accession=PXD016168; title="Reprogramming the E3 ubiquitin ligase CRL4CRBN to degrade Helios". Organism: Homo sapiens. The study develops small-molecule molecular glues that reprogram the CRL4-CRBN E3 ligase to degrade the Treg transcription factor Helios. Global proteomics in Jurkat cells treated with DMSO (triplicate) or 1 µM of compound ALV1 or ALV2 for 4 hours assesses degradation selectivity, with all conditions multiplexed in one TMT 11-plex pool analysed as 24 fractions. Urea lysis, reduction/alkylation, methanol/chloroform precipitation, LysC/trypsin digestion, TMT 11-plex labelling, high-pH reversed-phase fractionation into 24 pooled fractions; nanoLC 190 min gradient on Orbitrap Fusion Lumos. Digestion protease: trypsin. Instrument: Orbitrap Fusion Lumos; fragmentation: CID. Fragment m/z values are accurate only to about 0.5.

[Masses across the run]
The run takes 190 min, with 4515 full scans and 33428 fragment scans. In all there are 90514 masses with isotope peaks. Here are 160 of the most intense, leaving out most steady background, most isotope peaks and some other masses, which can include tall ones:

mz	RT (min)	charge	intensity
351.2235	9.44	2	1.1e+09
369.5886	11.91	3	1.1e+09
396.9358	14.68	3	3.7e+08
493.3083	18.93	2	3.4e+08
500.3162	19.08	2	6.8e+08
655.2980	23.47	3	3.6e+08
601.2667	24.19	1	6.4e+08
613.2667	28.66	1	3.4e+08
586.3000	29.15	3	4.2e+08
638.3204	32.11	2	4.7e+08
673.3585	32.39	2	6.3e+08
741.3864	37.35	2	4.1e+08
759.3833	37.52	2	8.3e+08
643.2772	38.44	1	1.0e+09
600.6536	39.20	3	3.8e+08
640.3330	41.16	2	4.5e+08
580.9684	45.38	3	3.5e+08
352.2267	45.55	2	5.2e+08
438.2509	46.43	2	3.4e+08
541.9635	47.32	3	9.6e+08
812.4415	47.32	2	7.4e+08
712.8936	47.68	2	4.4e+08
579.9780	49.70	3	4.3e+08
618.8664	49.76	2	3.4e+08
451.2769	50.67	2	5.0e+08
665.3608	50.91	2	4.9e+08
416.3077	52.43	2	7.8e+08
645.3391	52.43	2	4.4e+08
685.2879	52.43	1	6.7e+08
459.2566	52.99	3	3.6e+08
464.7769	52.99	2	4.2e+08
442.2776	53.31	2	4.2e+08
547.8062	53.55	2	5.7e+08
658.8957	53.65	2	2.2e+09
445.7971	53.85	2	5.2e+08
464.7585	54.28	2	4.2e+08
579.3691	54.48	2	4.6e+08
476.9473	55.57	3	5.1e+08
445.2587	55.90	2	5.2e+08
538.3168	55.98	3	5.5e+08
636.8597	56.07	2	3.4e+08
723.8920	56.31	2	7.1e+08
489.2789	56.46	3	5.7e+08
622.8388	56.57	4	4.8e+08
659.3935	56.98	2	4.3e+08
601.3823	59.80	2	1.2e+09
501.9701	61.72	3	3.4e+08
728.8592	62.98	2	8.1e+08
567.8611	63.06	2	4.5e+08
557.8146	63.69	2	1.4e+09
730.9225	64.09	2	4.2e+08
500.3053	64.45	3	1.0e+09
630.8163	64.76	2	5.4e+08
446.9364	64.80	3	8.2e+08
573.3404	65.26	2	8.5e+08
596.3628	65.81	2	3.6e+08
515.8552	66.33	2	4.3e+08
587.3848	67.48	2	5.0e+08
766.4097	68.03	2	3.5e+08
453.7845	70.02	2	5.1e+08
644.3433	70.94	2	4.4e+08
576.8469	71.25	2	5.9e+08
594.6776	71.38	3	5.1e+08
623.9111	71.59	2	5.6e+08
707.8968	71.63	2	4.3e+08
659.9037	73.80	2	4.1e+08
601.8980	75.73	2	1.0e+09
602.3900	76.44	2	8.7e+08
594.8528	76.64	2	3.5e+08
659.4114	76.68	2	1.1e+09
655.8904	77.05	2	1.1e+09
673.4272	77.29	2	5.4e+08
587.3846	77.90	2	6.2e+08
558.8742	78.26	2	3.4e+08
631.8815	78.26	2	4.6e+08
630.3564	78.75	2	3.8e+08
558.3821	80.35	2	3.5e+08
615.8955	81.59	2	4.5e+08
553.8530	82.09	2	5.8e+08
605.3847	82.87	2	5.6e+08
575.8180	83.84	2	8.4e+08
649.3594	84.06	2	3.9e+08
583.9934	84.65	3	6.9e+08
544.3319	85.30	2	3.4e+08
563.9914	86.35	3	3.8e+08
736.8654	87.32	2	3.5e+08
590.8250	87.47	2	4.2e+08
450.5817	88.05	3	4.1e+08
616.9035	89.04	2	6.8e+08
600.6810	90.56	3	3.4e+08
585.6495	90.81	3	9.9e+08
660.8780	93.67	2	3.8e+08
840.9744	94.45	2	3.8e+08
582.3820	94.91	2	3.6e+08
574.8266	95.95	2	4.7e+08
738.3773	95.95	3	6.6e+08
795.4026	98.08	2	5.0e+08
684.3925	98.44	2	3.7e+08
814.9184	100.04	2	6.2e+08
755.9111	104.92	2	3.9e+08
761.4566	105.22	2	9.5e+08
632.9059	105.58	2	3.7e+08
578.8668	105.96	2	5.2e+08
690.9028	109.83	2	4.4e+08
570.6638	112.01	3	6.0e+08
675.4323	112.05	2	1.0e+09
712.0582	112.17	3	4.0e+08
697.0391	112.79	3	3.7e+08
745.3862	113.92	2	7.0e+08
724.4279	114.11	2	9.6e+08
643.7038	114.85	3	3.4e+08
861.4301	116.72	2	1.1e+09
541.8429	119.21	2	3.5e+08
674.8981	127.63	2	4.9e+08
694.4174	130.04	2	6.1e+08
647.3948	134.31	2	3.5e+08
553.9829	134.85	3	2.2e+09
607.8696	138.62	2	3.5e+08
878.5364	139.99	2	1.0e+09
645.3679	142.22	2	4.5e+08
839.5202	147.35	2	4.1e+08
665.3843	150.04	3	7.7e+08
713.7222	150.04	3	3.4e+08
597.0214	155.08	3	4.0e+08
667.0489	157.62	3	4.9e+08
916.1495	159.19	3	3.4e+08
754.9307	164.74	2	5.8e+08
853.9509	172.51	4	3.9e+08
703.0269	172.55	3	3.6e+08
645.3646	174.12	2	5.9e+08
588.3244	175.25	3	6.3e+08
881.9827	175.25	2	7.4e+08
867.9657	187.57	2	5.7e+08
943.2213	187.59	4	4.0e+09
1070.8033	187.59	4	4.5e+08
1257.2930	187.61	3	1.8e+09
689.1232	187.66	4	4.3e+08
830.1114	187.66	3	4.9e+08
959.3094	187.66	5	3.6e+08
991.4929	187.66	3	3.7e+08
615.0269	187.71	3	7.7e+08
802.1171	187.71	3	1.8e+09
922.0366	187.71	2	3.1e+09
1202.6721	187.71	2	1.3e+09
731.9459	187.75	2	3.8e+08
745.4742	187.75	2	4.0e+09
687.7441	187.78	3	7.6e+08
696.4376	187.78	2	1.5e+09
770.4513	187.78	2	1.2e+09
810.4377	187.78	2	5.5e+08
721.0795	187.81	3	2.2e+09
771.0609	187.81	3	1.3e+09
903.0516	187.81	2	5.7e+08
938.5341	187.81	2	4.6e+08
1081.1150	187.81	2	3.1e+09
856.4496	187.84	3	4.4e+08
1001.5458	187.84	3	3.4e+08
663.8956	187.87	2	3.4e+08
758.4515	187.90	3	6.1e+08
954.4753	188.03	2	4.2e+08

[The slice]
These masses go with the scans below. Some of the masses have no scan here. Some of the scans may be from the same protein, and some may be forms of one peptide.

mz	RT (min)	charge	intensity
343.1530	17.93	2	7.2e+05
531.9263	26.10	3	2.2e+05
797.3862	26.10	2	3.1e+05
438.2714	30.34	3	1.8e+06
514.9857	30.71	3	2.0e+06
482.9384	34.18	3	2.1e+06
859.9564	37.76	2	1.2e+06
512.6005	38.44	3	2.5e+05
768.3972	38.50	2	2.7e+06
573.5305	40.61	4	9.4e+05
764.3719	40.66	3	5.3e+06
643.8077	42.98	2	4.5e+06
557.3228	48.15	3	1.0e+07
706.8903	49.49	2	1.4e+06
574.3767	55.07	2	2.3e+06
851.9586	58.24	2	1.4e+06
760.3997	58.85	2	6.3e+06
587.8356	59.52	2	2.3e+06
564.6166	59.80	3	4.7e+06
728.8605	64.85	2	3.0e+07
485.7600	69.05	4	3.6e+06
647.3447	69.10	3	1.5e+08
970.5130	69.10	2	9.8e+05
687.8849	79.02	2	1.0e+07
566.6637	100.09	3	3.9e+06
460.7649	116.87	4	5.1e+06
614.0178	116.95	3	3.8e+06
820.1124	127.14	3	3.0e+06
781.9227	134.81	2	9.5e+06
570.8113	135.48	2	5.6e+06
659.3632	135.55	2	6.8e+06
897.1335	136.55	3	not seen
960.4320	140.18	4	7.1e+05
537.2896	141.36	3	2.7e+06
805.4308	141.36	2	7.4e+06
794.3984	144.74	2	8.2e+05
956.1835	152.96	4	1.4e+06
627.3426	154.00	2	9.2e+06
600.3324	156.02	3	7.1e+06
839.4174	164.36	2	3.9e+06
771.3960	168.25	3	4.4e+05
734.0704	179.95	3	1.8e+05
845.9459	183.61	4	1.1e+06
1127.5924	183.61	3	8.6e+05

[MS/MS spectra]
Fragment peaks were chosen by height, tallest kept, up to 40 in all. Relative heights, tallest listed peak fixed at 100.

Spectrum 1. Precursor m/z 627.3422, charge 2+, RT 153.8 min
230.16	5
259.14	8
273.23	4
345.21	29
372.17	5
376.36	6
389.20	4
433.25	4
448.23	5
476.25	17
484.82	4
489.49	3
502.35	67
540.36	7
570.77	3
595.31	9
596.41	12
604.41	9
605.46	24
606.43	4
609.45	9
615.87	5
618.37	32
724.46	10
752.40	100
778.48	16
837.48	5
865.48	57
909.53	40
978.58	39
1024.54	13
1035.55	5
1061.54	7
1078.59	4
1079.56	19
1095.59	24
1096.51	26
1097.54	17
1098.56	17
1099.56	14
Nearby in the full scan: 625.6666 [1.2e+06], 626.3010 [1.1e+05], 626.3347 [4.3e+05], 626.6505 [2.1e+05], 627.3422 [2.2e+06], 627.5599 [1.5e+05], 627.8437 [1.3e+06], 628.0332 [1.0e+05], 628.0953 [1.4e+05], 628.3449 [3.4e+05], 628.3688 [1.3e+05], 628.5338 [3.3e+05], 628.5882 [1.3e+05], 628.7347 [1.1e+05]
Peptide: [TMT6plex]-DMFEILTR, 0.99
Matched peaks:
m/z 259.14: y2-17
m/z 345.21: b1
m/z 372.17: y3-17
m/z 389.20: y3
m/z 448.23: a2
m/z 476.25: b2
m/z 502.35: y4
m/z 595.31: a3
m/z 605.46: b3-18
m/z 606.43: b3-18 M+1
m/z 618.37: precursor-18^2
m/z 752.40: b4
m/z 778.48: y6
m/z 837.48: a5
m/z 865.48: b5
m/z 909.53: y7
m/z 978.58: b6
m/z 1061.54: b7-18
m/z 1079.56: b7

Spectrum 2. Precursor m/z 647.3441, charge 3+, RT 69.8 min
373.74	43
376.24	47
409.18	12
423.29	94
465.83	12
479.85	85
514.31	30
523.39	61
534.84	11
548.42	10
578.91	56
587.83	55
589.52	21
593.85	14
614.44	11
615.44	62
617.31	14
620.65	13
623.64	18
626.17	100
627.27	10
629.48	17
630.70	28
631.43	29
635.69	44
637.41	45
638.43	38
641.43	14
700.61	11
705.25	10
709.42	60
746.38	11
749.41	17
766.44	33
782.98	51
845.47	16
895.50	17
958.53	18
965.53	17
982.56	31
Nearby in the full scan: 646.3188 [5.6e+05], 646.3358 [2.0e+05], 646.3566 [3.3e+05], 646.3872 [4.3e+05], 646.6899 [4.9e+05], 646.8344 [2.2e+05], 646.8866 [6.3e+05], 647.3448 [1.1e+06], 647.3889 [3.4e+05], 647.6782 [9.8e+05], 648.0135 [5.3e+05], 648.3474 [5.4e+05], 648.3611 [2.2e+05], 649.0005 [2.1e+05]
Peptide: [TMT6plex]-YSHEVLSEENFK[TMT6plex], 0.99
Matched peaks:
m/z 373.74: b4^2
m/z 376.24: y1
m/z 423.29: b5^2
m/z 479.85: b6^2
m/z 514.31: b7-18^2
m/z 523.39: y2
m/z 548.42: y7^2
m/z 587.83: b8^2
m/z 617.31: b3
m/z 637.41: y3
m/z 641.43: precursor-18^3
m/z 709.42: b10^2
m/z 746.38: b4
m/z 749.41: y4-17
m/z 766.44: y4
m/z 782.98: b11^2
m/z 845.47: b5
m/z 895.50: y5
m/z 958.53: b6
m/z 965.53: y6-17
m/z 982.56: y6

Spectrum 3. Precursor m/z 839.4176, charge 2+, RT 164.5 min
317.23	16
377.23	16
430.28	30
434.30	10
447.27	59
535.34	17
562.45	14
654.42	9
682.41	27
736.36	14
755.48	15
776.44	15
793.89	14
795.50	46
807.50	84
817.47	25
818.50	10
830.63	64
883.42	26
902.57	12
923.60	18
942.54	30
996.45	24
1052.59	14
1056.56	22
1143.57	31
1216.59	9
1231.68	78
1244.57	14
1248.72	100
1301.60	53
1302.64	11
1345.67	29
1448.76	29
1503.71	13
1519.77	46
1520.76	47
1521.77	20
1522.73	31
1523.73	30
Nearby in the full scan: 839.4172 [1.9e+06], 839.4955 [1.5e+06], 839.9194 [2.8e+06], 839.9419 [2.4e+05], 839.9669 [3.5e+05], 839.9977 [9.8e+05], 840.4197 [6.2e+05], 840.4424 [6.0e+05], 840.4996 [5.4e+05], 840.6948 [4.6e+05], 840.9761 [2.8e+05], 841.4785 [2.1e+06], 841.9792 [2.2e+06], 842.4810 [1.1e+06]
Peptide: [TMT6plex]-FGTFLFNC[Carbamidomethyl]ESAR, 0.99
Matched peaks:
m/z 377.23: b1
m/z 434.30: b2
m/z 535.34: b3
m/z 654.42: a4
m/z 682.41: b4
m/z 736.36: y6
m/z 795.50: b5
m/z 830.63: precursor-18^2
m/z 883.42: y7
m/z 942.54: b6
m/z 996.45: y8
m/z 1056.56: b7
m/z 1143.57: y9
m/z 1216.59: b8
m/z 1244.57: y10
m/z 1301.60: y11
m/z 1302.64: y11 M+1
m/z 1345.67: b9
m/z 1503.71: b11

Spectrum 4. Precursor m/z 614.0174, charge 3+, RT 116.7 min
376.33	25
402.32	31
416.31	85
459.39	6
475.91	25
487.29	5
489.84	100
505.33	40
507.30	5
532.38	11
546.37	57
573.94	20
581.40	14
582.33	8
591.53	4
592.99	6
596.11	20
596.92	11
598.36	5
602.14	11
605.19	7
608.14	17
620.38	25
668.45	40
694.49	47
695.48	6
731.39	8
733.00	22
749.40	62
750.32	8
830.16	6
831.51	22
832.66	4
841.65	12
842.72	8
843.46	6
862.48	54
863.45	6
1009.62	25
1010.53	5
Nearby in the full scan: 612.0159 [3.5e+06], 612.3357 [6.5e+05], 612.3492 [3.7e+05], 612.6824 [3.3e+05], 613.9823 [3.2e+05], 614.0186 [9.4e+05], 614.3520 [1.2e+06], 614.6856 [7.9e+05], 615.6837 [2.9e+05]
Peptide: [TMT6plex]-HTLLHFLEDEK[TMT6plex], 0.99
Matched peaks:
m/z 376.33: y1
m/z 416.31: b5^2
m/z 487.29: y2-18
m/z 489.84: b6^2
m/z 505.33: y2
m/z 546.37: b7^2
m/z 573.94: y7^2
m/z 581.40: b3
m/z 602.14: b8-18^2
m/z 608.14: precursor-18^3
m/z 620.38: y3
m/z 668.45: b9^2
m/z 694.49: b4
m/z 695.48: b4 M+1
m/z 731.39: y4-18
m/z 733.00: b10^2
m/z 749.40: y4
m/z 750.32: y4 M+1
m/z 831.51: b5
m/z 832.66: b5 M+1
m/z 862.48: y5
m/z 863.45: y5 M+1
m/z 1009.62: y6
m/z 1010.53: y6 M+1

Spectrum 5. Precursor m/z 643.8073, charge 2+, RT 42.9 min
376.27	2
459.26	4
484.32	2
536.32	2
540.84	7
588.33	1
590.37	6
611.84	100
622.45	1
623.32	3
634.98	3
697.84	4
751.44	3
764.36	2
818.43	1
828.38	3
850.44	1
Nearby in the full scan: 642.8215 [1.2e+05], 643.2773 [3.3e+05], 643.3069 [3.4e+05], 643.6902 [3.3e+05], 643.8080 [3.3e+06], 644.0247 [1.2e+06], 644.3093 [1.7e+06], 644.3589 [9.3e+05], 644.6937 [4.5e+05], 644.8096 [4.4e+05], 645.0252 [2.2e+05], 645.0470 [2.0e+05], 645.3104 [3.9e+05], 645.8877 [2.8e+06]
Peptide: [TMT6plex]-GGDEVMFM[Oxidation]R, 0.75; or [TMT6plex]-GGDEVM[Oxidation]FMR, 0.15
Matched peaks for the first candidate:
m/z 459.26: b3
m/z 588.33: b4
m/z 634.98: precursor-18^2
m/z 818.43: b6
m/z 828.38: y6

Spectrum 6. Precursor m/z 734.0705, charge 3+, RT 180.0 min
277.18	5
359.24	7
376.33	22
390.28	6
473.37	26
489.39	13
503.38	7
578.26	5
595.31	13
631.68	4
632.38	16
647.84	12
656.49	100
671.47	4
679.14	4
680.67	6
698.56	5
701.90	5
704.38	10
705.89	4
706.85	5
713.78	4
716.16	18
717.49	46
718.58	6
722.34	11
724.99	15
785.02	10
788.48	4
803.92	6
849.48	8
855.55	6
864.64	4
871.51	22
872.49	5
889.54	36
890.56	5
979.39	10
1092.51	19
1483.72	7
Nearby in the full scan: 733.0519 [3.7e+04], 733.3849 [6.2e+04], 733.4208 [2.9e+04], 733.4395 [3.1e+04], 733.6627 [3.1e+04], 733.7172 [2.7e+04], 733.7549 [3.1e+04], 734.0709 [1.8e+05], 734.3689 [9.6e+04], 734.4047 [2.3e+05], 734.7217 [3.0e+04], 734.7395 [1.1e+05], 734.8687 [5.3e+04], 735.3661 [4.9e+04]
Peptide: not identified

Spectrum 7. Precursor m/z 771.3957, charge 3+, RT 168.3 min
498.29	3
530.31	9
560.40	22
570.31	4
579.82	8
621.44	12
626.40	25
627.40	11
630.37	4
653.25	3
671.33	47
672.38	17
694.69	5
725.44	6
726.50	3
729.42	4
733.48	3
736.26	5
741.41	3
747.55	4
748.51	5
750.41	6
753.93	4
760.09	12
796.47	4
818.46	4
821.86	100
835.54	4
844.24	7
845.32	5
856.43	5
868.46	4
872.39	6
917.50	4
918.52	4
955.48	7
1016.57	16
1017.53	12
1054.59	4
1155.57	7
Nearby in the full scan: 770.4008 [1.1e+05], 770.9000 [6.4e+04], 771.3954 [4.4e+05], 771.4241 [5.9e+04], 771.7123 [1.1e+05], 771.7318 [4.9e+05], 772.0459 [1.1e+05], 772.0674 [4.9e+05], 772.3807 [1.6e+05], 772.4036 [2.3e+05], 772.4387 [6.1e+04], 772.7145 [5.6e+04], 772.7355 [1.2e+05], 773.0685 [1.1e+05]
Peptide: [Acetyl]-MEGPLTPPPLQGGGAAAVPEPGAR, 0.90
Matched peaks:
m/z 570.31: b5
m/z 626.40: y6
m/z 627.40: y6 M+1
m/z 653.25: b6-18
m/z 671.33: b6
m/z 672.38: b6 M+1
m/z 725.44: y7
m/z 726.50: y7 M+1
m/z 796.47: y8
m/z 821.86: y18^2

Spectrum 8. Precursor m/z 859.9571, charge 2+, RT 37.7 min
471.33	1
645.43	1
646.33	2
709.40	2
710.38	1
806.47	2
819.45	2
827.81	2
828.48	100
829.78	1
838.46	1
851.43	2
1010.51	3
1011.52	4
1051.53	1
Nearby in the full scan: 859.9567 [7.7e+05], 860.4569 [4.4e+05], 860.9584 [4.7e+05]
Peptide: [TMT6plex]-GPSPTPEDVSM[Oxidation]K[TMT6plex], 0.60
Matched peaks:
m/z 471.33: b3
m/z 709.40: y4
m/z 710.38: y4 M+1
m/z 1010.51: b8

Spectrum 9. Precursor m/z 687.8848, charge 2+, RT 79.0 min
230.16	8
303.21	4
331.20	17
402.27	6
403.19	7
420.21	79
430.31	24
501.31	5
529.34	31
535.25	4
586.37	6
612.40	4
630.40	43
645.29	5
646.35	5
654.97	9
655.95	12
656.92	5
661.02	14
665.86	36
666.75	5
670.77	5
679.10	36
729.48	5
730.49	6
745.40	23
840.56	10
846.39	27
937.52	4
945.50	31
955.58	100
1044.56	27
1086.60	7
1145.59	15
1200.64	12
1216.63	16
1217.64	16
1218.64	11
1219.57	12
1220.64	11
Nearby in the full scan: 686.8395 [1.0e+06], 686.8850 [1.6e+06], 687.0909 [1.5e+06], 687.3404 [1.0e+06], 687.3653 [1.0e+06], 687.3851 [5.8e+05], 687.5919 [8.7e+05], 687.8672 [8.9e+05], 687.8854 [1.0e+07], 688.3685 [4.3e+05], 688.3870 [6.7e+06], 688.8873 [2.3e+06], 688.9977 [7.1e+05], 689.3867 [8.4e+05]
Peptide: [TMT6plex]-TVVTPLDMNR, 0.99
Matched peaks:
m/z 303.21: a1
m/z 331.20: b1
m/z 403.19: y3-17
m/z 420.21: y3
m/z 430.31: b2
m/z 501.31: a3
m/z 529.34: b3
m/z 535.25: y4
m/z 612.40: b4-18
m/z 630.40: b4
m/z 679.10: precursor-18^2
m/z 745.40: y6
m/z 840.56: b6
m/z 846.39: y7
m/z 937.52: b7-18
m/z 945.50: y8
m/z 955.58: b7
m/z 1044.56: y9
m/z 1086.60: b8
m/z 1200.64: b9

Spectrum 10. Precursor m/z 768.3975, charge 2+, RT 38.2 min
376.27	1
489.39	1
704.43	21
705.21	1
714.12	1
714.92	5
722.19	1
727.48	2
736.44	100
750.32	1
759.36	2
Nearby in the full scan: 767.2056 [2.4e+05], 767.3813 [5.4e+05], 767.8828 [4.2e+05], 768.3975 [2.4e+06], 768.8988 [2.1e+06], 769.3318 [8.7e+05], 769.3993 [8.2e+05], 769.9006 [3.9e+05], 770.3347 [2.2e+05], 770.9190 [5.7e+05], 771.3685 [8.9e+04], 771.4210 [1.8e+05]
Peptide: [TMT6plex]-SM[Oxidation]M[Oxidation]YSGELK[TMT6plex], 0.90
Matched peaks:
m/z 376.27: y1
m/z 489.39: y2
m/z 759.36: precursor-18^2

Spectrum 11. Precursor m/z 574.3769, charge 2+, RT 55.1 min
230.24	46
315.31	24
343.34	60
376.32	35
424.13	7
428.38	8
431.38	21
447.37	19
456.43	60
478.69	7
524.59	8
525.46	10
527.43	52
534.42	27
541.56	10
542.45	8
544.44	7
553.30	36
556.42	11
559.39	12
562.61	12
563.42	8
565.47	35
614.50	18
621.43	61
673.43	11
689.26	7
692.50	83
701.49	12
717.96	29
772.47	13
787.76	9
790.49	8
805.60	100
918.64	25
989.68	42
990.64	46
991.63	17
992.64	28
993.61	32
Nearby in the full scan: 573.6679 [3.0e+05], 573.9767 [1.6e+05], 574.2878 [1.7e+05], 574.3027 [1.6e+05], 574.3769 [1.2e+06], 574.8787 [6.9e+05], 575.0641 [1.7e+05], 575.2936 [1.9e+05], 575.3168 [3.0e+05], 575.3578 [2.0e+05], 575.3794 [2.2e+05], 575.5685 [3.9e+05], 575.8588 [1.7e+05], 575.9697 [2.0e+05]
Peptide: [TMT6plex]-LLASSAK[TMT6plex], 0.99
Matched peaks:
m/z 315.31: a1
m/z 343.34: b1
m/z 376.32: y1
m/z 428.38: a2
m/z 447.37: y2
m/z 456.43: b2
m/z 527.43: b3
m/z 534.42: y3
m/z 565.47: precursor-18^2
m/z 614.50: b4
m/z 621.43: y4
m/z 692.50: y5
m/z 701.49: b5
m/z 772.47: b6
m/z 805.60: y6

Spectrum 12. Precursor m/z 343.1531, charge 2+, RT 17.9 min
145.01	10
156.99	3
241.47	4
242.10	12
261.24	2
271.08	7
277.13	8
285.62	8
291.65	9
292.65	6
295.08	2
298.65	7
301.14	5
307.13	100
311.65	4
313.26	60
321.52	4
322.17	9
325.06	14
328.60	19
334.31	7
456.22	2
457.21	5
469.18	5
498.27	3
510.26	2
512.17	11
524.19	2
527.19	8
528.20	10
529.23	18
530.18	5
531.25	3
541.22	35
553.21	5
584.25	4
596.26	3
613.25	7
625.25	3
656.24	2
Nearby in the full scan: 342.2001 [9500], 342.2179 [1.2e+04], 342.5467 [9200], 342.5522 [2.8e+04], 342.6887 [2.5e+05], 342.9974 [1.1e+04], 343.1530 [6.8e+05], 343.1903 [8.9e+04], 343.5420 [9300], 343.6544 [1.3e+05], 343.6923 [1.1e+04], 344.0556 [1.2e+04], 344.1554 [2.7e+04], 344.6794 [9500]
Peptide: no peptide assigned

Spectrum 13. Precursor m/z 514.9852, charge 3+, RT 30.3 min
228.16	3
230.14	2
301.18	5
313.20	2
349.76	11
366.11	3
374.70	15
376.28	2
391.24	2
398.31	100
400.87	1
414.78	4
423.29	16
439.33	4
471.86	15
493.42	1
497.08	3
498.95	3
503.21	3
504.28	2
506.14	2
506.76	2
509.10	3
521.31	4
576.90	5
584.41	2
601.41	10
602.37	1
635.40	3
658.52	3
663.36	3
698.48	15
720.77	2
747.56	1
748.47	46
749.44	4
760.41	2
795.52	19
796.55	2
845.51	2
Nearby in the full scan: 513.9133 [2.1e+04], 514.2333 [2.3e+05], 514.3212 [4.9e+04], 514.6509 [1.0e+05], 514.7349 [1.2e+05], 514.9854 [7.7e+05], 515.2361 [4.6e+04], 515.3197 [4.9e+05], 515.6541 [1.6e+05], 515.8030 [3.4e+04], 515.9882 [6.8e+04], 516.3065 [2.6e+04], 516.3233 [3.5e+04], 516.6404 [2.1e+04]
Peptide: [TMT6plex]-AK[TMT6plex]HM[Oxidation]PQK[TMT6plex], 0.99
Matched peaks:
m/z 301.18: b1
m/z 374.70: y4^2
m/z 376.28: y1
m/z 398.31: b3^2
m/z 471.86: b4^2
m/z 601.41: y3
m/z 602.37: y3 M+1
m/z 658.52: b2
m/z 748.47: y4
m/z 749.44: y4 M+1
m/z 795.52: b3
m/z 796.55: b3 M+1

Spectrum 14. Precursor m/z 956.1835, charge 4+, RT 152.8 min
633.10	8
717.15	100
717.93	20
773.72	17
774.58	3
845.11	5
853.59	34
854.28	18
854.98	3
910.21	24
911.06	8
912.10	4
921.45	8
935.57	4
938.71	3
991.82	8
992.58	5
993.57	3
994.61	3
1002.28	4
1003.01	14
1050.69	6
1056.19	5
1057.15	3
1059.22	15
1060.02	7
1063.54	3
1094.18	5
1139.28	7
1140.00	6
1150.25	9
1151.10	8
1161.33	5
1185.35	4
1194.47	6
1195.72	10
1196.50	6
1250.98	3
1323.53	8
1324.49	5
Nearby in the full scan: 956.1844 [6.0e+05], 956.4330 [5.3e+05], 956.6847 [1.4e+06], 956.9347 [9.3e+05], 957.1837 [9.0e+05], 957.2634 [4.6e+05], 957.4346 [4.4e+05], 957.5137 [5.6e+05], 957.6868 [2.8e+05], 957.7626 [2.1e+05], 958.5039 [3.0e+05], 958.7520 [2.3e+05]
Peptide: [TMT6plex]-NWC[Carbamidomethyl]EEDMENGGC[Carbamidomethyl]EYLC[Carbamidomethyl]LPAPQINDHSPK[TMT6plex], 0.90
Matched peaks:
m/z 633.10: y9^2
m/z 717.15: y11^2
m/z 773.72: y12^2
m/z 853.59: y13^2
m/z 910.21: y14^2
m/z 991.82: y15^2
m/z 1056.19: y16^2
m/z 1059.22: b15^2
m/z 1063.54: b6
m/z 1194.47: b7
m/z 1195.72: b17^2
m/z 1323.53: b8
m/z 1324.49: b8 M+1

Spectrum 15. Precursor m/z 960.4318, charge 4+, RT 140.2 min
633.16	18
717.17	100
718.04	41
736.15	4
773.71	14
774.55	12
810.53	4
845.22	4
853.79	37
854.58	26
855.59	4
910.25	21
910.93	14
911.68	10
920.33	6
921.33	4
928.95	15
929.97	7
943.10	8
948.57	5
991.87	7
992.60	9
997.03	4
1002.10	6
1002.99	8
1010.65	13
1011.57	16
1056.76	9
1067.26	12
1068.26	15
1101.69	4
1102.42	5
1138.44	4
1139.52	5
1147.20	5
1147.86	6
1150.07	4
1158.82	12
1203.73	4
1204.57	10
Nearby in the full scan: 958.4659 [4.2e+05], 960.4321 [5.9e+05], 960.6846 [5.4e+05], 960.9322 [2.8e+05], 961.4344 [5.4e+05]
Peptide: [TMT6plex]-NWC[Carbamidomethyl]EEDM[Oxidation]ENGGC[Carbamidomethyl]EYLC[Carbamidomethyl]LPAPQINDHSPK[TMT6plex] picked at isotope +1, 0.75; or [TMT6plex]-NWC[Carbamidomethyl]EEDM[Oxidation]ENGGC[Carbamidomethyl]EYLC[Carbamidomethyl]LPAPQIN[Deamidated]DHSPK[TMT6plex], 0.05
Matched peaks for the first candidate:
m/z 633.16: y9^2
m/z 717.17: y11^2
m/z 773.71: y12^2
m/z 853.79: y13^2
m/z 910.25: y14^2
m/z 928.95: b13^2
m/z 948.57: b5
m/z 991.87: y15^2
m/z 1010.65: b14^2
m/z 1067.26: b15^2
m/z 1147.20: b16^2
m/z 1203.73: b17^2

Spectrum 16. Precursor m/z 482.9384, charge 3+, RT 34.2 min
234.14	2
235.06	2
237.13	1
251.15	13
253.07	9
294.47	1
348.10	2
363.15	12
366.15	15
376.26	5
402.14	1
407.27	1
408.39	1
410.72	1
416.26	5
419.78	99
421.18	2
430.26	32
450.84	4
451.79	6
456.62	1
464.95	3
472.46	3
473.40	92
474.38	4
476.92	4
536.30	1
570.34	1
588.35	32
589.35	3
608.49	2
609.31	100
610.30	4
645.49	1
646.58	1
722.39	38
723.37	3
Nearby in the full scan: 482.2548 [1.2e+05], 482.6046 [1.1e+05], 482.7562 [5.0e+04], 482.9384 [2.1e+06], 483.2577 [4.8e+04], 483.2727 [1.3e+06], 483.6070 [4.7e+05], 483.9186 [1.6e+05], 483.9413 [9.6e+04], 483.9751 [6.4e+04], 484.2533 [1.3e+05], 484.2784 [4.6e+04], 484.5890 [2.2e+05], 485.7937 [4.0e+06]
Peptide: [TMT6plex]-TYDIHDPK[TMT6plex], 0.99
Matched peaks:
m/z 363.15: y4^2
m/z 376.26: y1
m/z 419.78: y5^2
m/z 421.18: b5-18^2
m/z 430.26: b5^2
m/z 473.40: y2
m/z 474.38: y2 M+1
m/z 588.35: y3
m/z 589.35: y3 M+1
m/z 609.31: b3
m/z 610.30: b3 M+1
m/z 722.39: b4
m/z 723.37: b4 M+1

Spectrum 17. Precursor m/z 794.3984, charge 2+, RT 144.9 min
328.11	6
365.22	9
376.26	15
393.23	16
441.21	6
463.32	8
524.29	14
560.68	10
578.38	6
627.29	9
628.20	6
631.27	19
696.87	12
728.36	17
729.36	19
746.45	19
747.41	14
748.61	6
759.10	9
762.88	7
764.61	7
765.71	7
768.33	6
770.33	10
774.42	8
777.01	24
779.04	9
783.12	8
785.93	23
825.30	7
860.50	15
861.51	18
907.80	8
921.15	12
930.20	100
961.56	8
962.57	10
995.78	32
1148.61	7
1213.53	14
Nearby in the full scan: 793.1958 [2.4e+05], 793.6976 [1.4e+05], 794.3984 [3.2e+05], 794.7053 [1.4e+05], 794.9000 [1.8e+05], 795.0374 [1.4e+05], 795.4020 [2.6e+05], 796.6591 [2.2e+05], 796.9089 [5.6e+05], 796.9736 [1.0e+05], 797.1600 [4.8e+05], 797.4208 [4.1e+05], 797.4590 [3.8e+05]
Peptide: no confident match

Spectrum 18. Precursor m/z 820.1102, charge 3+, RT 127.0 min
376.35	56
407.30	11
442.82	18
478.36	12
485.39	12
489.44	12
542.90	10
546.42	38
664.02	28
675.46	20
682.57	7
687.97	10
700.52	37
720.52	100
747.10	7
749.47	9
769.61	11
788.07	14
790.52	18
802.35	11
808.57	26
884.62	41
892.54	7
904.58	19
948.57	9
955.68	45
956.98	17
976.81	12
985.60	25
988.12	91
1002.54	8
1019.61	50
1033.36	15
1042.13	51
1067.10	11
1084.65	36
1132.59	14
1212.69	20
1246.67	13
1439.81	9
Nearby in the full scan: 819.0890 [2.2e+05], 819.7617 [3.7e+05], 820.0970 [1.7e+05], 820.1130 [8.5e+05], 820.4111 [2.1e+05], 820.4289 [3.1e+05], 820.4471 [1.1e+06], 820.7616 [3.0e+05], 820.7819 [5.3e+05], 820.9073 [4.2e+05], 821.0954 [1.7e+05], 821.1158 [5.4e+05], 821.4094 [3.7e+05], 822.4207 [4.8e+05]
Peptide: [TMT6plex]-ALASQIAAEQNLDNDEGLK[TMT6plex], 0.99
Matched peaks:
m/z 376.35: y1
m/z 407.30: b6^2
m/z 442.82: b7^2
m/z 478.36: b8^2
m/z 485.39: b3
m/z 489.44: y2
m/z 542.90: b9^2
m/z 546.42: y3
m/z 664.02: b11^2
m/z 675.46: y4
m/z 682.57: b5-18
m/z 687.97: y10^2
m/z 700.52: b5
m/z 720.52: b12^2
m/z 788.07: y12^2
m/z 790.52: y5
m/z 884.62: b7
m/z 892.54: b15^2
m/z 904.58: y6
m/z 955.68: b8
m/z 956.98: b16^2
m/z 976.81: b17-18^2
m/z 985.60: b17^2
m/z 1002.54: y7-17
m/z 1019.61: y7
m/z 1033.36: b18-18^2
m/z 1042.13: b18^2
m/z 1084.65: b9
m/z 1132.59: y8
m/z 1212.69: b10
m/z 1246.67: y9
m/z 1439.81: b12

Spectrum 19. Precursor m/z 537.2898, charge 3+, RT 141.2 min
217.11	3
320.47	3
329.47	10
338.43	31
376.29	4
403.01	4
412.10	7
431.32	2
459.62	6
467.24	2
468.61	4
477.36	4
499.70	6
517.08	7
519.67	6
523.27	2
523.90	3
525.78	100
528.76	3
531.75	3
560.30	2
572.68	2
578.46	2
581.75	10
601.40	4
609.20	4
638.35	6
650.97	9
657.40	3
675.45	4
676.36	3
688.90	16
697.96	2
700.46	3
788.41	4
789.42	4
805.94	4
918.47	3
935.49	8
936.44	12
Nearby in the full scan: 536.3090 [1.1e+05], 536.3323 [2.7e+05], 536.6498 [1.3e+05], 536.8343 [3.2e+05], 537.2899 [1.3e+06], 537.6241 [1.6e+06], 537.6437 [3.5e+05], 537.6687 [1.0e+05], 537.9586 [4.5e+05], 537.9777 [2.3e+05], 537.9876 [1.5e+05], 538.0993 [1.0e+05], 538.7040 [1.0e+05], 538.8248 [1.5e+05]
Peptide: TDTLEDLFPTTK[TMT6plex], 0.98
Matched peaks:
m/z 217.11: b2
m/z 329.47: b6-18^2 or y4-18^2
m/z 338.43: b6^2 or y4^2
m/z 376.29: y1
m/z 431.32: b4
m/z 477.36: y2
m/z 525.78: y7^2
m/z 560.30: b5
m/z 578.46: y3
m/z 581.75: y8-17^2 or y8-18^2
m/z 788.41: b7
m/z 935.49: b8

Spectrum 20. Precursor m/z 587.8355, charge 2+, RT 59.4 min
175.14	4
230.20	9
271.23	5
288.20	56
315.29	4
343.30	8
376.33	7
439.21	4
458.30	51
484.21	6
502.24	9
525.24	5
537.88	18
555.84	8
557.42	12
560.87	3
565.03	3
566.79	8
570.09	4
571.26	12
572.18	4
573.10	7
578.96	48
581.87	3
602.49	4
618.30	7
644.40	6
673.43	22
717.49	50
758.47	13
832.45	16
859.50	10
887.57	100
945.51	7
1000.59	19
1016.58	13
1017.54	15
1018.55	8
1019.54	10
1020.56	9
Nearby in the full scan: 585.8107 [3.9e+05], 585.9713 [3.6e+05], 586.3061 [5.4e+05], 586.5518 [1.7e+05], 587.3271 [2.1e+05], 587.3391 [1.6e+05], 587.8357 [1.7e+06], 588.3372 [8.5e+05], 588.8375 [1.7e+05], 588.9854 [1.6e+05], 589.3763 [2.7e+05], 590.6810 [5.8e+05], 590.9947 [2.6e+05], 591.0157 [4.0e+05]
Peptide: [TMT6plex]-LDVSNELR, 0.99
Matched peaks:
m/z 175.14: y1
m/z 271.23: y2-17
m/z 288.20: y2
m/z 315.29: a1
m/z 343.30: b1
m/z 458.30: b2
m/z 557.42: b3
m/z 578.96: precursor-18^2
m/z 618.30: y5
m/z 644.40: b4
m/z 717.49: y6
m/z 758.47: b5
m/z 832.45: y7
m/z 859.50: a6
m/z 887.57: b6
m/z 1000.59: b7

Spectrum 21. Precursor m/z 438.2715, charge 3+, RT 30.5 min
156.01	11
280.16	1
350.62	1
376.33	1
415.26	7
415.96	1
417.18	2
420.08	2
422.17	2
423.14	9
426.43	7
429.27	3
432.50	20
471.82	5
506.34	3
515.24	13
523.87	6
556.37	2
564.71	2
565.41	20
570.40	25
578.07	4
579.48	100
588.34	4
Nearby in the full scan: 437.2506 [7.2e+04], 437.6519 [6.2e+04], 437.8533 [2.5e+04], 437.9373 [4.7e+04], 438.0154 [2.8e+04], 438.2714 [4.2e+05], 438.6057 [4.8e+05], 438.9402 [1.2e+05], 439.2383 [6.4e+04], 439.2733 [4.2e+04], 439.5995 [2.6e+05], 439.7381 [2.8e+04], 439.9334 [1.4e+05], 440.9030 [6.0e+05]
Peptide: [TMT6plex]-K[TMT6plex]IEISQH, 0.98
Matched peaks:
m/z 156.01: y1
m/z 415.26: b3^2
m/z 432.50: precursor-18^3
m/z 471.82: b4^2
m/z 506.34: b5-18^2
m/z 515.24: b5^2
m/z 570.40: b6-18^2
m/z 579.48: b6^2

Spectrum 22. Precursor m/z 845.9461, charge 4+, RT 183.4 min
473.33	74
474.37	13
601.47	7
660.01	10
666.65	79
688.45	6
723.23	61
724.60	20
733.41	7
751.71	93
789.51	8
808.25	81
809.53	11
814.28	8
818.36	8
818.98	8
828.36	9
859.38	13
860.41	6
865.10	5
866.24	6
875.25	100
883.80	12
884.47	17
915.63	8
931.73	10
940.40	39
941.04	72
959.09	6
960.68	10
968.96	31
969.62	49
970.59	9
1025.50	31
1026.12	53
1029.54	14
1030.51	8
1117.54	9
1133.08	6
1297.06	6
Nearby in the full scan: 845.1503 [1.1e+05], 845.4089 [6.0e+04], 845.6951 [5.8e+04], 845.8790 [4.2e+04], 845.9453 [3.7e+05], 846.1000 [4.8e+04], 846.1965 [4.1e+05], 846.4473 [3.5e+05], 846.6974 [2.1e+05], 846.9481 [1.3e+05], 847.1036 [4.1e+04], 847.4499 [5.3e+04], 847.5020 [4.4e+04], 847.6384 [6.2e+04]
Peptide: [TMT6plex]-GESGSQEGGVNSFSTLIGLPSTSAVTSQPK[TMT6plex], 0.90
Matched peaks:
m/z 473.33: y2
m/z 474.37: y2 M+1
m/z 601.47: y3
m/z 660.01: b12^2
m/z 666.65: y11^2
m/z 688.45: y4
m/z 723.23: y12^2
m/z 733.41: b13^2
m/z 751.71: y13^2
m/z 789.51: y5
m/z 808.25: y14^2
m/z 818.36: b15-18^2
m/z 875.25: b16-18^2
m/z 883.80: b16^2
m/z 931.73: b17-18^2
m/z 940.40: b17^2
m/z 968.96: b18^2
m/z 1025.50: b19^2
m/z 1029.54: y8-17
m/z 1030.51: y8-17 M+1
m/z 1117.54: b10 or b21^2
m/z 1133.08: y20^2
m/z 1297.06: b25^2

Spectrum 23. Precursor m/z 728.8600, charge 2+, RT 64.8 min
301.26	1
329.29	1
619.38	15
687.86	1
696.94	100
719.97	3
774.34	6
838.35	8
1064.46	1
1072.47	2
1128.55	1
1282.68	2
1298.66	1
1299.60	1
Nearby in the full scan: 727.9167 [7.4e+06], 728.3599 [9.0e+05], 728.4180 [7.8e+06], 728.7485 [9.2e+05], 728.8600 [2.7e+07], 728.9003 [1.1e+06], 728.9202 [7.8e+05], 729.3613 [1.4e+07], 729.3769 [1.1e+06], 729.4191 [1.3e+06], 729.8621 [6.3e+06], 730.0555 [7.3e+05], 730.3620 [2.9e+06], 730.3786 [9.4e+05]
Peptide: [TMT6plex]-VM[Oxidation]SC[Carbamidomethyl]DSFPIR, 0.90
Matched peaks:
m/z 301.26: a1
m/z 329.29: b1
m/z 619.38: y5
m/z 719.97: precursor-18^2
m/z 838.35: b5
m/z 1072.47: b7
m/z 1128.55: y9
m/z 1282.68: b9

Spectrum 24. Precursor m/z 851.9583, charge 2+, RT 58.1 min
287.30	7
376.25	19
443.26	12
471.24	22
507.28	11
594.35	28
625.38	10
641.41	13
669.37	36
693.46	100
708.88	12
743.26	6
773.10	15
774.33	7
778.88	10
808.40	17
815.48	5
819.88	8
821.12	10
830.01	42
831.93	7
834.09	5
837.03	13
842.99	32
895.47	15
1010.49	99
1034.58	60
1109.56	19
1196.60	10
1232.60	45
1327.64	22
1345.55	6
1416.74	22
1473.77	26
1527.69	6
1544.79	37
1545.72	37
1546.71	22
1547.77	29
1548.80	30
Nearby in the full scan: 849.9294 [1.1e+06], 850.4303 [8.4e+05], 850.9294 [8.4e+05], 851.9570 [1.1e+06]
Peptide: [TMT6plex]-GPSPTPEDVSMK[TMT6plex], 0.99
Matched peaks:
m/z 287.30: b1
m/z 376.25: y1
m/z 443.26: a3
m/z 471.24: b3
m/z 507.28: y2
m/z 594.35: y3
m/z 641.41: a5
m/z 669.37: b5
m/z 693.46: y4
m/z 708.88: y11^2
m/z 808.40: y5
m/z 842.99: precursor-18^2
m/z 895.47: b7
m/z 1010.49: b8
m/z 1034.58: y7
m/z 1109.56: b9
m/z 1196.60: b10
m/z 1232.60: y9
m/z 1327.64: b11
m/z 1416.74: y11

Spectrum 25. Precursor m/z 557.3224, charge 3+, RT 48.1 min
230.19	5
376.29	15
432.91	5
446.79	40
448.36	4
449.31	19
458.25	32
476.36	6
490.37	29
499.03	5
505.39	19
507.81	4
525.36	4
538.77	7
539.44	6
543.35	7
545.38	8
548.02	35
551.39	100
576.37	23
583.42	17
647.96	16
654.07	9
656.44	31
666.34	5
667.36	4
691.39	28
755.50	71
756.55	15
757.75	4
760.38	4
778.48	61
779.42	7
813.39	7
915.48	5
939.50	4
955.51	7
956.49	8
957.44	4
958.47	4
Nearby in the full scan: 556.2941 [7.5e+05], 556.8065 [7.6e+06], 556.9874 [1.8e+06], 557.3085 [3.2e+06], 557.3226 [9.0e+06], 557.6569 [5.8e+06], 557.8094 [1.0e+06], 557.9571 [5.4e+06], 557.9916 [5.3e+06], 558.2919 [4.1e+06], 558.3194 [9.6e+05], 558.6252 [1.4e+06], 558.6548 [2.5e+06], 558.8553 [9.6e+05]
Peptide: [TMT6plex]-EIAIVHSDAEK[TMT6plex], 0.99
Matched peaks:
m/z 376.29: y1
m/z 446.79: b6^2
m/z 449.31: y6-18^2
m/z 458.25: y6^2
m/z 490.37: b7^2
m/z 505.39: y2
m/z 507.81: y7^2
m/z 525.36: b3-18
m/z 538.77: b8-18^2
m/z 543.35: b3
m/z 548.02: b8^2
m/z 551.39: precursor-18^3
m/z 576.37: y3
m/z 583.42: b9^2
m/z 647.96: b10^2
m/z 656.44: b4 or y10^2
m/z 691.39: y4
m/z 755.50: b5
m/z 756.55: b5 M+1
m/z 760.38: y5-18
m/z 778.48: y5
m/z 779.42: y5 M+1
m/z 915.48: y6

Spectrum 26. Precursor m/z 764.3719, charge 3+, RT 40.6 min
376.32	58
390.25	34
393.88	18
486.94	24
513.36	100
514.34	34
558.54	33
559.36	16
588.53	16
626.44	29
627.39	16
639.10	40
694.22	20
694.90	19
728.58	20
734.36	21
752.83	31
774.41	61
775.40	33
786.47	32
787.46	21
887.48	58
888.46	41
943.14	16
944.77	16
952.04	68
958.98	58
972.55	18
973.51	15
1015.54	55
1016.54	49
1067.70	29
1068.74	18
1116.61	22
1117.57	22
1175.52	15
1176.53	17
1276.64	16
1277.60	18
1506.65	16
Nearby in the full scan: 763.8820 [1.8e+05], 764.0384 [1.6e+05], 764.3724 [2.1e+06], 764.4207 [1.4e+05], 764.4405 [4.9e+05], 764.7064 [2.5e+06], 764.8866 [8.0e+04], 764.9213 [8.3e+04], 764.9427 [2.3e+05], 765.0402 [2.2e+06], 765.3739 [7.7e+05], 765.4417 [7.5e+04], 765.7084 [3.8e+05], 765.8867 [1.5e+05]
Peptide: [TMT6plex]-C[Carbamidomethyl]PASEIQC[Carbamidomethyl]GSGEC[Carbamidomethyl]IHK[TMT6plex], 0.99
Matched peaks:
m/z 376.32: y1
m/z 390.25: b1
m/z 393.88: y4^2
m/z 486.94: y6^2
m/z 513.36: y2
m/z 514.34: y2 M+1
m/z 588.53: b8^2
m/z 626.44: y3
m/z 639.10: y9^2
m/z 774.41: b5
m/z 775.40: b5 M+1
m/z 786.47: y4
m/z 787.46: y4 M+1
m/z 887.48: b6
m/z 888.46: b6 M+1
m/z 972.55: y6
m/z 1015.54: b7
m/z 1116.61: y8
m/z 1175.52: b8
m/z 1276.64: y9

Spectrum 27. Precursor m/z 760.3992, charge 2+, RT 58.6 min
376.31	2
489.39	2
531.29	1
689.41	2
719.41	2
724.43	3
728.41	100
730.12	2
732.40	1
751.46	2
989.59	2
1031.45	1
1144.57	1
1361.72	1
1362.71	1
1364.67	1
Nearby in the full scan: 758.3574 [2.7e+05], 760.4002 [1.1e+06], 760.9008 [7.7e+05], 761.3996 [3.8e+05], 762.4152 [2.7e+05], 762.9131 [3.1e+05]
Peptide: [TMT6plex]-SMM[Oxidation]YSGELK[TMT6plex], 0.50; or [TMT6plex]-SM[Oxidation]MYSGELK[TMT6plex], 0.30; or [TMT6plex]-YDC[Carbamidomethyl]TFDLK[TMT6plex], 0.05
Matched peaks for the first candidate:
m/z 376.31: y1
m/z 489.39: y2
m/z 751.46: precursor-18^2
m/z 1031.45: b7
m/z 1144.57: b8

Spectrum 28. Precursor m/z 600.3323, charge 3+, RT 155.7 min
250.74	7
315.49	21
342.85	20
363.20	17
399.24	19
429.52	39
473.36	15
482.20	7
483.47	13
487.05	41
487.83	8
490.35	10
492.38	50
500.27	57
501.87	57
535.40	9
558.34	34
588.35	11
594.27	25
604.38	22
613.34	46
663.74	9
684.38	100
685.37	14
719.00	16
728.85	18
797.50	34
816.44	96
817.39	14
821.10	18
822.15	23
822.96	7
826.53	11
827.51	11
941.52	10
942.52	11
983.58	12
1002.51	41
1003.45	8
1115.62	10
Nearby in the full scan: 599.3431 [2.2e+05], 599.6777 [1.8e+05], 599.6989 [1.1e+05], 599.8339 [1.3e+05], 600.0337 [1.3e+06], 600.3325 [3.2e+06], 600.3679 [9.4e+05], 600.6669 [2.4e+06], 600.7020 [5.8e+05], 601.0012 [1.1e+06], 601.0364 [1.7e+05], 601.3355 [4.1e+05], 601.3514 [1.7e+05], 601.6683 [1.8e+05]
Peptide: [TMT6plex]-FINPDWIALHTSR, 0.99
Matched peaks:
m/z 250.74: y4^2
m/z 342.85: y6^2
m/z 363.20: y3
m/z 399.24: y7^2 or y10^3
m/z 482.20: y4-18
m/z 483.47: y8-18^2
m/z 490.35: b2
m/z 492.38: y8^2
m/z 500.27: y4
m/z 501.87: b6^2
m/z 558.34: b7^2
m/z 604.38: b3
m/z 613.34: y5
m/z 684.38: y6
m/z 685.37: y6 M+1
m/z 719.00: b10^2
m/z 797.50: y7
m/z 816.44: b5
m/z 817.39: b5 M+1
m/z 983.58: y8
m/z 1002.51: b6
m/z 1003.45: b6 M+1
m/z 1115.62: b7

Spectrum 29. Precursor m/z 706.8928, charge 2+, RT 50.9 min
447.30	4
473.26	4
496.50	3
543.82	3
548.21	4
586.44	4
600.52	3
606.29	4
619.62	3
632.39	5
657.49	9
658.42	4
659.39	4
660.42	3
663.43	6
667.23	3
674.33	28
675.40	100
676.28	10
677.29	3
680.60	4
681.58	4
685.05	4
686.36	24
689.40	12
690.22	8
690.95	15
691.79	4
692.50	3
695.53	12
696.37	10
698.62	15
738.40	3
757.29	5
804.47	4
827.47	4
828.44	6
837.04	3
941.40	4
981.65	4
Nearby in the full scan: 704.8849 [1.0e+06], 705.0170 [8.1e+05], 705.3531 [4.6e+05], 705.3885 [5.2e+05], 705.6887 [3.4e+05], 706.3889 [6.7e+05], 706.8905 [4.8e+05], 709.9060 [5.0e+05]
Peptide: no peptide assigned

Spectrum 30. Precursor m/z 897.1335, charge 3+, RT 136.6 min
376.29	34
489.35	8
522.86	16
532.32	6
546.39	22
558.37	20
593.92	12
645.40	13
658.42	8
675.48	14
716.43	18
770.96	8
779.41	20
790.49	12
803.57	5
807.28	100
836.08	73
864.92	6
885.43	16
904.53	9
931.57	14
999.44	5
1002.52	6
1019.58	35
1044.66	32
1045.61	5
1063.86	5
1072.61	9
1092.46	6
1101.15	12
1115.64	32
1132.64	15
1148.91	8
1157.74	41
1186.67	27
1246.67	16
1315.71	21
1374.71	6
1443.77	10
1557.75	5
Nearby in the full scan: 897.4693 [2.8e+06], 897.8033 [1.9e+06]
Relative to scan 18, this peptide measures about 231.07 Da heavier. Shared peaks include that scan's y2, y3, y4, y5, y6, y7, y8 and y9. Shifted by that mass, divided by the ion's charge: that scan's b3 to 716.43 (b5 here), b5 to 931.57 (b7 here), b6^2 to 522.86 (b8^2 here), b7 to 1115.64 (b9 here), b8 to 1186.67 (b10 here).
Peptide: [TMT6plex]-C[Carbamidomethyl]AALASQIAAEQNLDNDEGLK[TMT6plex], 0.99
Matched peaks:
m/z 376.29: y1
m/z 489.35: y2
m/z 522.86: b8^2
m/z 532.32: b3
m/z 546.39: y3
m/z 593.92: b10^2
m/z 645.40: b4
m/z 675.48: y4
m/z 716.43: b5
m/z 790.49: y5
m/z 803.57: b6
m/z 836.08: b14^2
m/z 904.53: y6
m/z 931.57: b7
m/z 1002.52: y7-17
m/z 1019.58: y7
m/z 1044.66: b8
m/z 1045.61: b8 M+1
m/z 1072.61: b18^2
m/z 1101.15: b19^2
m/z 1115.64: b9
m/z 1132.64: y8
m/z 1157.74: b20^2
m/z 1186.67: b10
m/z 1246.67: y9
m/z 1315.71: b11
m/z 1374.71: y10
m/z 1443.77: b12

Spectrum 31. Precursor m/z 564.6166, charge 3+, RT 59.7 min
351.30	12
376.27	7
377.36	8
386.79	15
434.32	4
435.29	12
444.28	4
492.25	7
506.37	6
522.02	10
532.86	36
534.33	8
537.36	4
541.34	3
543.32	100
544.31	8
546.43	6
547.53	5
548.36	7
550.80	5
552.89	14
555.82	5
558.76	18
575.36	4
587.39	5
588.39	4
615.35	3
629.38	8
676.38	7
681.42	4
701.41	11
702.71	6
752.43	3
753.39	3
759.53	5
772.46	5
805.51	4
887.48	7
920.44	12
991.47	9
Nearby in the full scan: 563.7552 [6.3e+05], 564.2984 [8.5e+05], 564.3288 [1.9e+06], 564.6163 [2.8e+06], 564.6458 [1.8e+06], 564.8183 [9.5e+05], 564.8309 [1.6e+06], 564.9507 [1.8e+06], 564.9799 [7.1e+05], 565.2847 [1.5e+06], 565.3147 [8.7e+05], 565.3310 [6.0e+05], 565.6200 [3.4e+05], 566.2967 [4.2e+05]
Peptide: [TMT6plex]-FGNQEDAHEFLR, 0.99
Matched peaks:
m/z 351.30: y5^2
m/z 377.36: b1
m/z 386.79: y6^2
m/z 434.32: b2
m/z 435.29: y3
m/z 444.28: y7^2
m/z 548.36: b3
m/z 555.82: b8-18^2
m/z 558.76: precursor-18^3
m/z 629.38: b9^2
m/z 676.38: b4
m/z 701.41: y5
m/z 759.53: b11^2
m/z 772.46: y6
m/z 805.51: b5
m/z 887.48: y7
m/z 920.44: b6
m/z 991.47: b7

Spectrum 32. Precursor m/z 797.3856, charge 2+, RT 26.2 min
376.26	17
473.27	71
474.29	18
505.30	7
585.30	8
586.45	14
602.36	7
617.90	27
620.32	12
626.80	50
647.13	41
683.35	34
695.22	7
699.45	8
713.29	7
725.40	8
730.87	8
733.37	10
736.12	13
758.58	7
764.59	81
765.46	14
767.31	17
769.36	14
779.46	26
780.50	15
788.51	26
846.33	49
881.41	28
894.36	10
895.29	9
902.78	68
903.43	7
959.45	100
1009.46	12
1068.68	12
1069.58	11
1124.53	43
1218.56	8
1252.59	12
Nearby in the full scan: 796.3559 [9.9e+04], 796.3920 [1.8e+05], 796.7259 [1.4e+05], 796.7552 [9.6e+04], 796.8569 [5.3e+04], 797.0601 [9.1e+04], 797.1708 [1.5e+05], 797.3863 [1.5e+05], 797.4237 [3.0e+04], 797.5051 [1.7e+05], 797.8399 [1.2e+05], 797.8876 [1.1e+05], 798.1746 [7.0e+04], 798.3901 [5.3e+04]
Peptide: DLIQDQNM[Oxidation]DEK[TMT6plex], 0.99
Matched peaks:
m/z 376.26: y1
m/z 505.30: y2
m/z 585.30: b5
m/z 602.36: y3-18
m/z 617.90: y8-18^2
m/z 620.32: y3
m/z 626.80: y8^2
m/z 683.35: y9^2
m/z 695.22: b6-18
m/z 713.29: b6
m/z 730.87: y10-18^2
m/z 767.31: y4
m/z 788.51: precursor-18^2
m/z 881.41: y5
m/z 1009.46: y6
m/z 1124.53: y7
m/z 1218.56: b10
m/z 1252.59: y8

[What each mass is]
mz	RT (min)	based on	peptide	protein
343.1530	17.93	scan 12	not assigned	-
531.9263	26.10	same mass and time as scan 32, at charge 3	DLIQDQNM[Oxidation]DEK[TMT6plex]	PNN
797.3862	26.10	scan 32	DLIQDQNM[Oxidation]DEK[TMT6plex]	PNN
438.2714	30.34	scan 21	[TMT6plex]-K[TMT6plex]IEISQH	RPL37A
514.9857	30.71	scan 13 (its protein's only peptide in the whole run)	[TMT6plex]-AK[TMT6plex]HM[Oxidation]PQK[TMT6plex]	CCDC168 (rests on one peptide)
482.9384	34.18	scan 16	[TMT6plex]-TYDIHDPK[TMT6plex]	ODR4
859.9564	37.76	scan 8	[TMT6plex]-GPSPTPEDVSM[Oxidation]K[TMT6plex] (uncertain)	CCNB2, if the peptide is right
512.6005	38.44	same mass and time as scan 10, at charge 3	[TMT6plex]-SM[Oxidation]M[Oxidation]YSGELK[TMT6plex]	IMPDH1 (or a close relative)
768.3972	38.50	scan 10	[TMT6plex]-SM[Oxidation]M[Oxidation]YSGELK[TMT6plex]	IMPDH1 (or a close relative)
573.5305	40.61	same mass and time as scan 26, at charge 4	[TMT6plex]-C[Carbamidomethyl]PASEIQC[Carbamidomethyl]GSGEC[Carbamidomethyl]IHK[TMT6plex]	VLDLR
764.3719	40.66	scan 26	[TMT6plex]-C[Carbamidomethyl]PASEIQC[Carbamidomethyl]GSGEC[Carbamidomethyl]IHK[TMT6plex]	VLDLR
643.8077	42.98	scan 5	[TMT6plex]-GGDEVMFM[Oxidation]R (site uncertain)	SEC63
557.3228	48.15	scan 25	[TMT6plex]-EIAIVHSDAEK[TMT6plex]	PNN
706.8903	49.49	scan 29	not assigned	-
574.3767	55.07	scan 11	[TMT6plex]-LLASSAK[TMT6plex]	USP36
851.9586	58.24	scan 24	[TMT6plex]-GPSPTPEDVSMK[TMT6plex]	CCNB2
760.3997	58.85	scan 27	[TMT6plex]-SMM[Oxidation]YSGELK[TMT6plex] (only a guess)	IMPDH1 (or a close relative), if the peptide is right
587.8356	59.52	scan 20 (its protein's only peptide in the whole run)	[TMT6plex]-LDVSNELR	RBL1 (rests on one peptide)
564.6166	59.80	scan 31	[TMT6plex]-FGNQEDAHEFLR	USP36
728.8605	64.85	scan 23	[TMT6plex]-VM[Oxidation]SC[Carbamidomethyl]DSFPIR	ZC3HAV1
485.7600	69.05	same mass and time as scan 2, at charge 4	[TMT6plex]-YSHEVLSEENFK[TMT6plex]	ZC3HAV1
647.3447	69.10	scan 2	[TMT6plex]-YSHEVLSEENFK[TMT6plex]	ZC3HAV1
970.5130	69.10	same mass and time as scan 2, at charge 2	[TMT6plex]-YSHEVLSEENFK[TMT6plex]	ZC3HAV1
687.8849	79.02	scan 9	[TMT6plex]-TVVTPLDMNR	TOPBP1
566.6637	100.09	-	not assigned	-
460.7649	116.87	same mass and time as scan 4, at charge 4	[TMT6plex]-HTLLHFLEDEK[TMT6plex]	SEC63
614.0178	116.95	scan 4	[TMT6plex]-HTLLHFLEDEK[TMT6plex]	SEC63
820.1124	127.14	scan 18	[TMT6plex]-ALASQIAAEQNLDNDEGLK[TMT6plex]	PDCD6IP
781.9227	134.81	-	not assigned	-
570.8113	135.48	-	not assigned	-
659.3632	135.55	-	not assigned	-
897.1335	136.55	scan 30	[TMT6plex]-C[Carbamidomethyl]AALASQIAAEQNLDNDEGLK[TMT6plex]	PDCD6IP
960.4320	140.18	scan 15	[TMT6plex]-NWC[Carbamidomethyl]EEDM[Oxidation]ENGGC[Carbamidomethyl]EYLC[Carbamidomethyl]LPAPQINDHSPK[TMT6plex] picked at isotope +1 (uncertain)	VLDLR, if the peptide is right
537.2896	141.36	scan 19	TDTLEDLFPTTK[TMT6plex]	XRCC5
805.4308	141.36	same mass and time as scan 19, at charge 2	TDTLEDLFPTTK[TMT6plex]	XRCC5
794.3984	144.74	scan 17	not assigned	-
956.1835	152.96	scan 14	[TMT6plex]-NWC[Carbamidomethyl]EEDMENGGC[Carbamidomethyl]EYLC[Carbamidomethyl]LPAPQINDHSPK[TMT6plex]	VLDLR
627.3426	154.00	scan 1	[TMT6plex]-DMFEILTR	MTM1
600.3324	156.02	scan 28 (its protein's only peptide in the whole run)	[TMT6plex]-FINPDWIALHTSR	ALG6 (rests on one peptide)
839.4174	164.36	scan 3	[TMT6plex]-FGTFLFNC[Carbamidomethyl]ESAR	MTM1
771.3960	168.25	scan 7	[Acetyl]-MEGPLTPPPLQGGGAAAVPEPGAR	IMPDH1 (or a close relative)
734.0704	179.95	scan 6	not assigned	-
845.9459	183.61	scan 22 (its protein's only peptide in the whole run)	[TMT6plex]-GESGSQEGGVNSFSTLIGLPSTSAVTSQPK[TMT6plex]	MLLT10 (rests on one peptide)
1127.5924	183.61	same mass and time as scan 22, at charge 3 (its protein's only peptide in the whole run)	[TMT6plex]-GESGSQEGGVNSFSTLIGLPSTSAVTSQPK[TMT6plex]	MLLT10 (rests on one peptide)

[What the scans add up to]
- Scans 1 and 3: 2 peptides of Myotubularin (MTM1, Q13496). These scans cover residues 132-139 and 475-486 of its 603 residues.
- Scans 2 and 23: 2 peptides of Zinc finger CCCH-type antiviral protein 1 (ZC3HAV1, Q7Z2W4). These scans cover residues 108-119 and 578-587 of its 902 residues.
- Scans 4 and 5: 2 peptides of Translocation protein SEC63 homolog (SEC63, Q9UGP8). These scans cover residues 136-144 and 421-431 of its 760 residues.
- Scans 7 and 10: 2 peptides of Isoform 3 of Inosine-5'-monophosphate dehydrogenase 1 (IMPDH1, P20839-3). These scans cover residues 1-24 and 530-538 of its 563 residues. Each could also come from a close relative. Scan 27 may belong here too.
- Scans 11 and 31: 2 peptides of Ubiquitin carboxyl-terminal hydrolase 36 (USP36, Q9P275). These scans cover residues 27-33 and 203-214 of its 1123 residues.
- Scans 14 and 26: 2 peptides of Very low-density lipoprotein receptor (VLDLR, P98155). These scans cover residues 239-254 and 704-731 of its 873 residues. Scan 15 may belong here too.
- Scans 18 and 30: 2 peptides of Programmed cell death 6-interacting protein (PDCD6IP, Q8WUM4). These scans cover residues 127-147 of its 868 residues.
- Scans 25 and 32: 2 peptides of Pinin (PNN, Q9H307). These scans cover residues 127-137 and 341-351 of its 717 residues.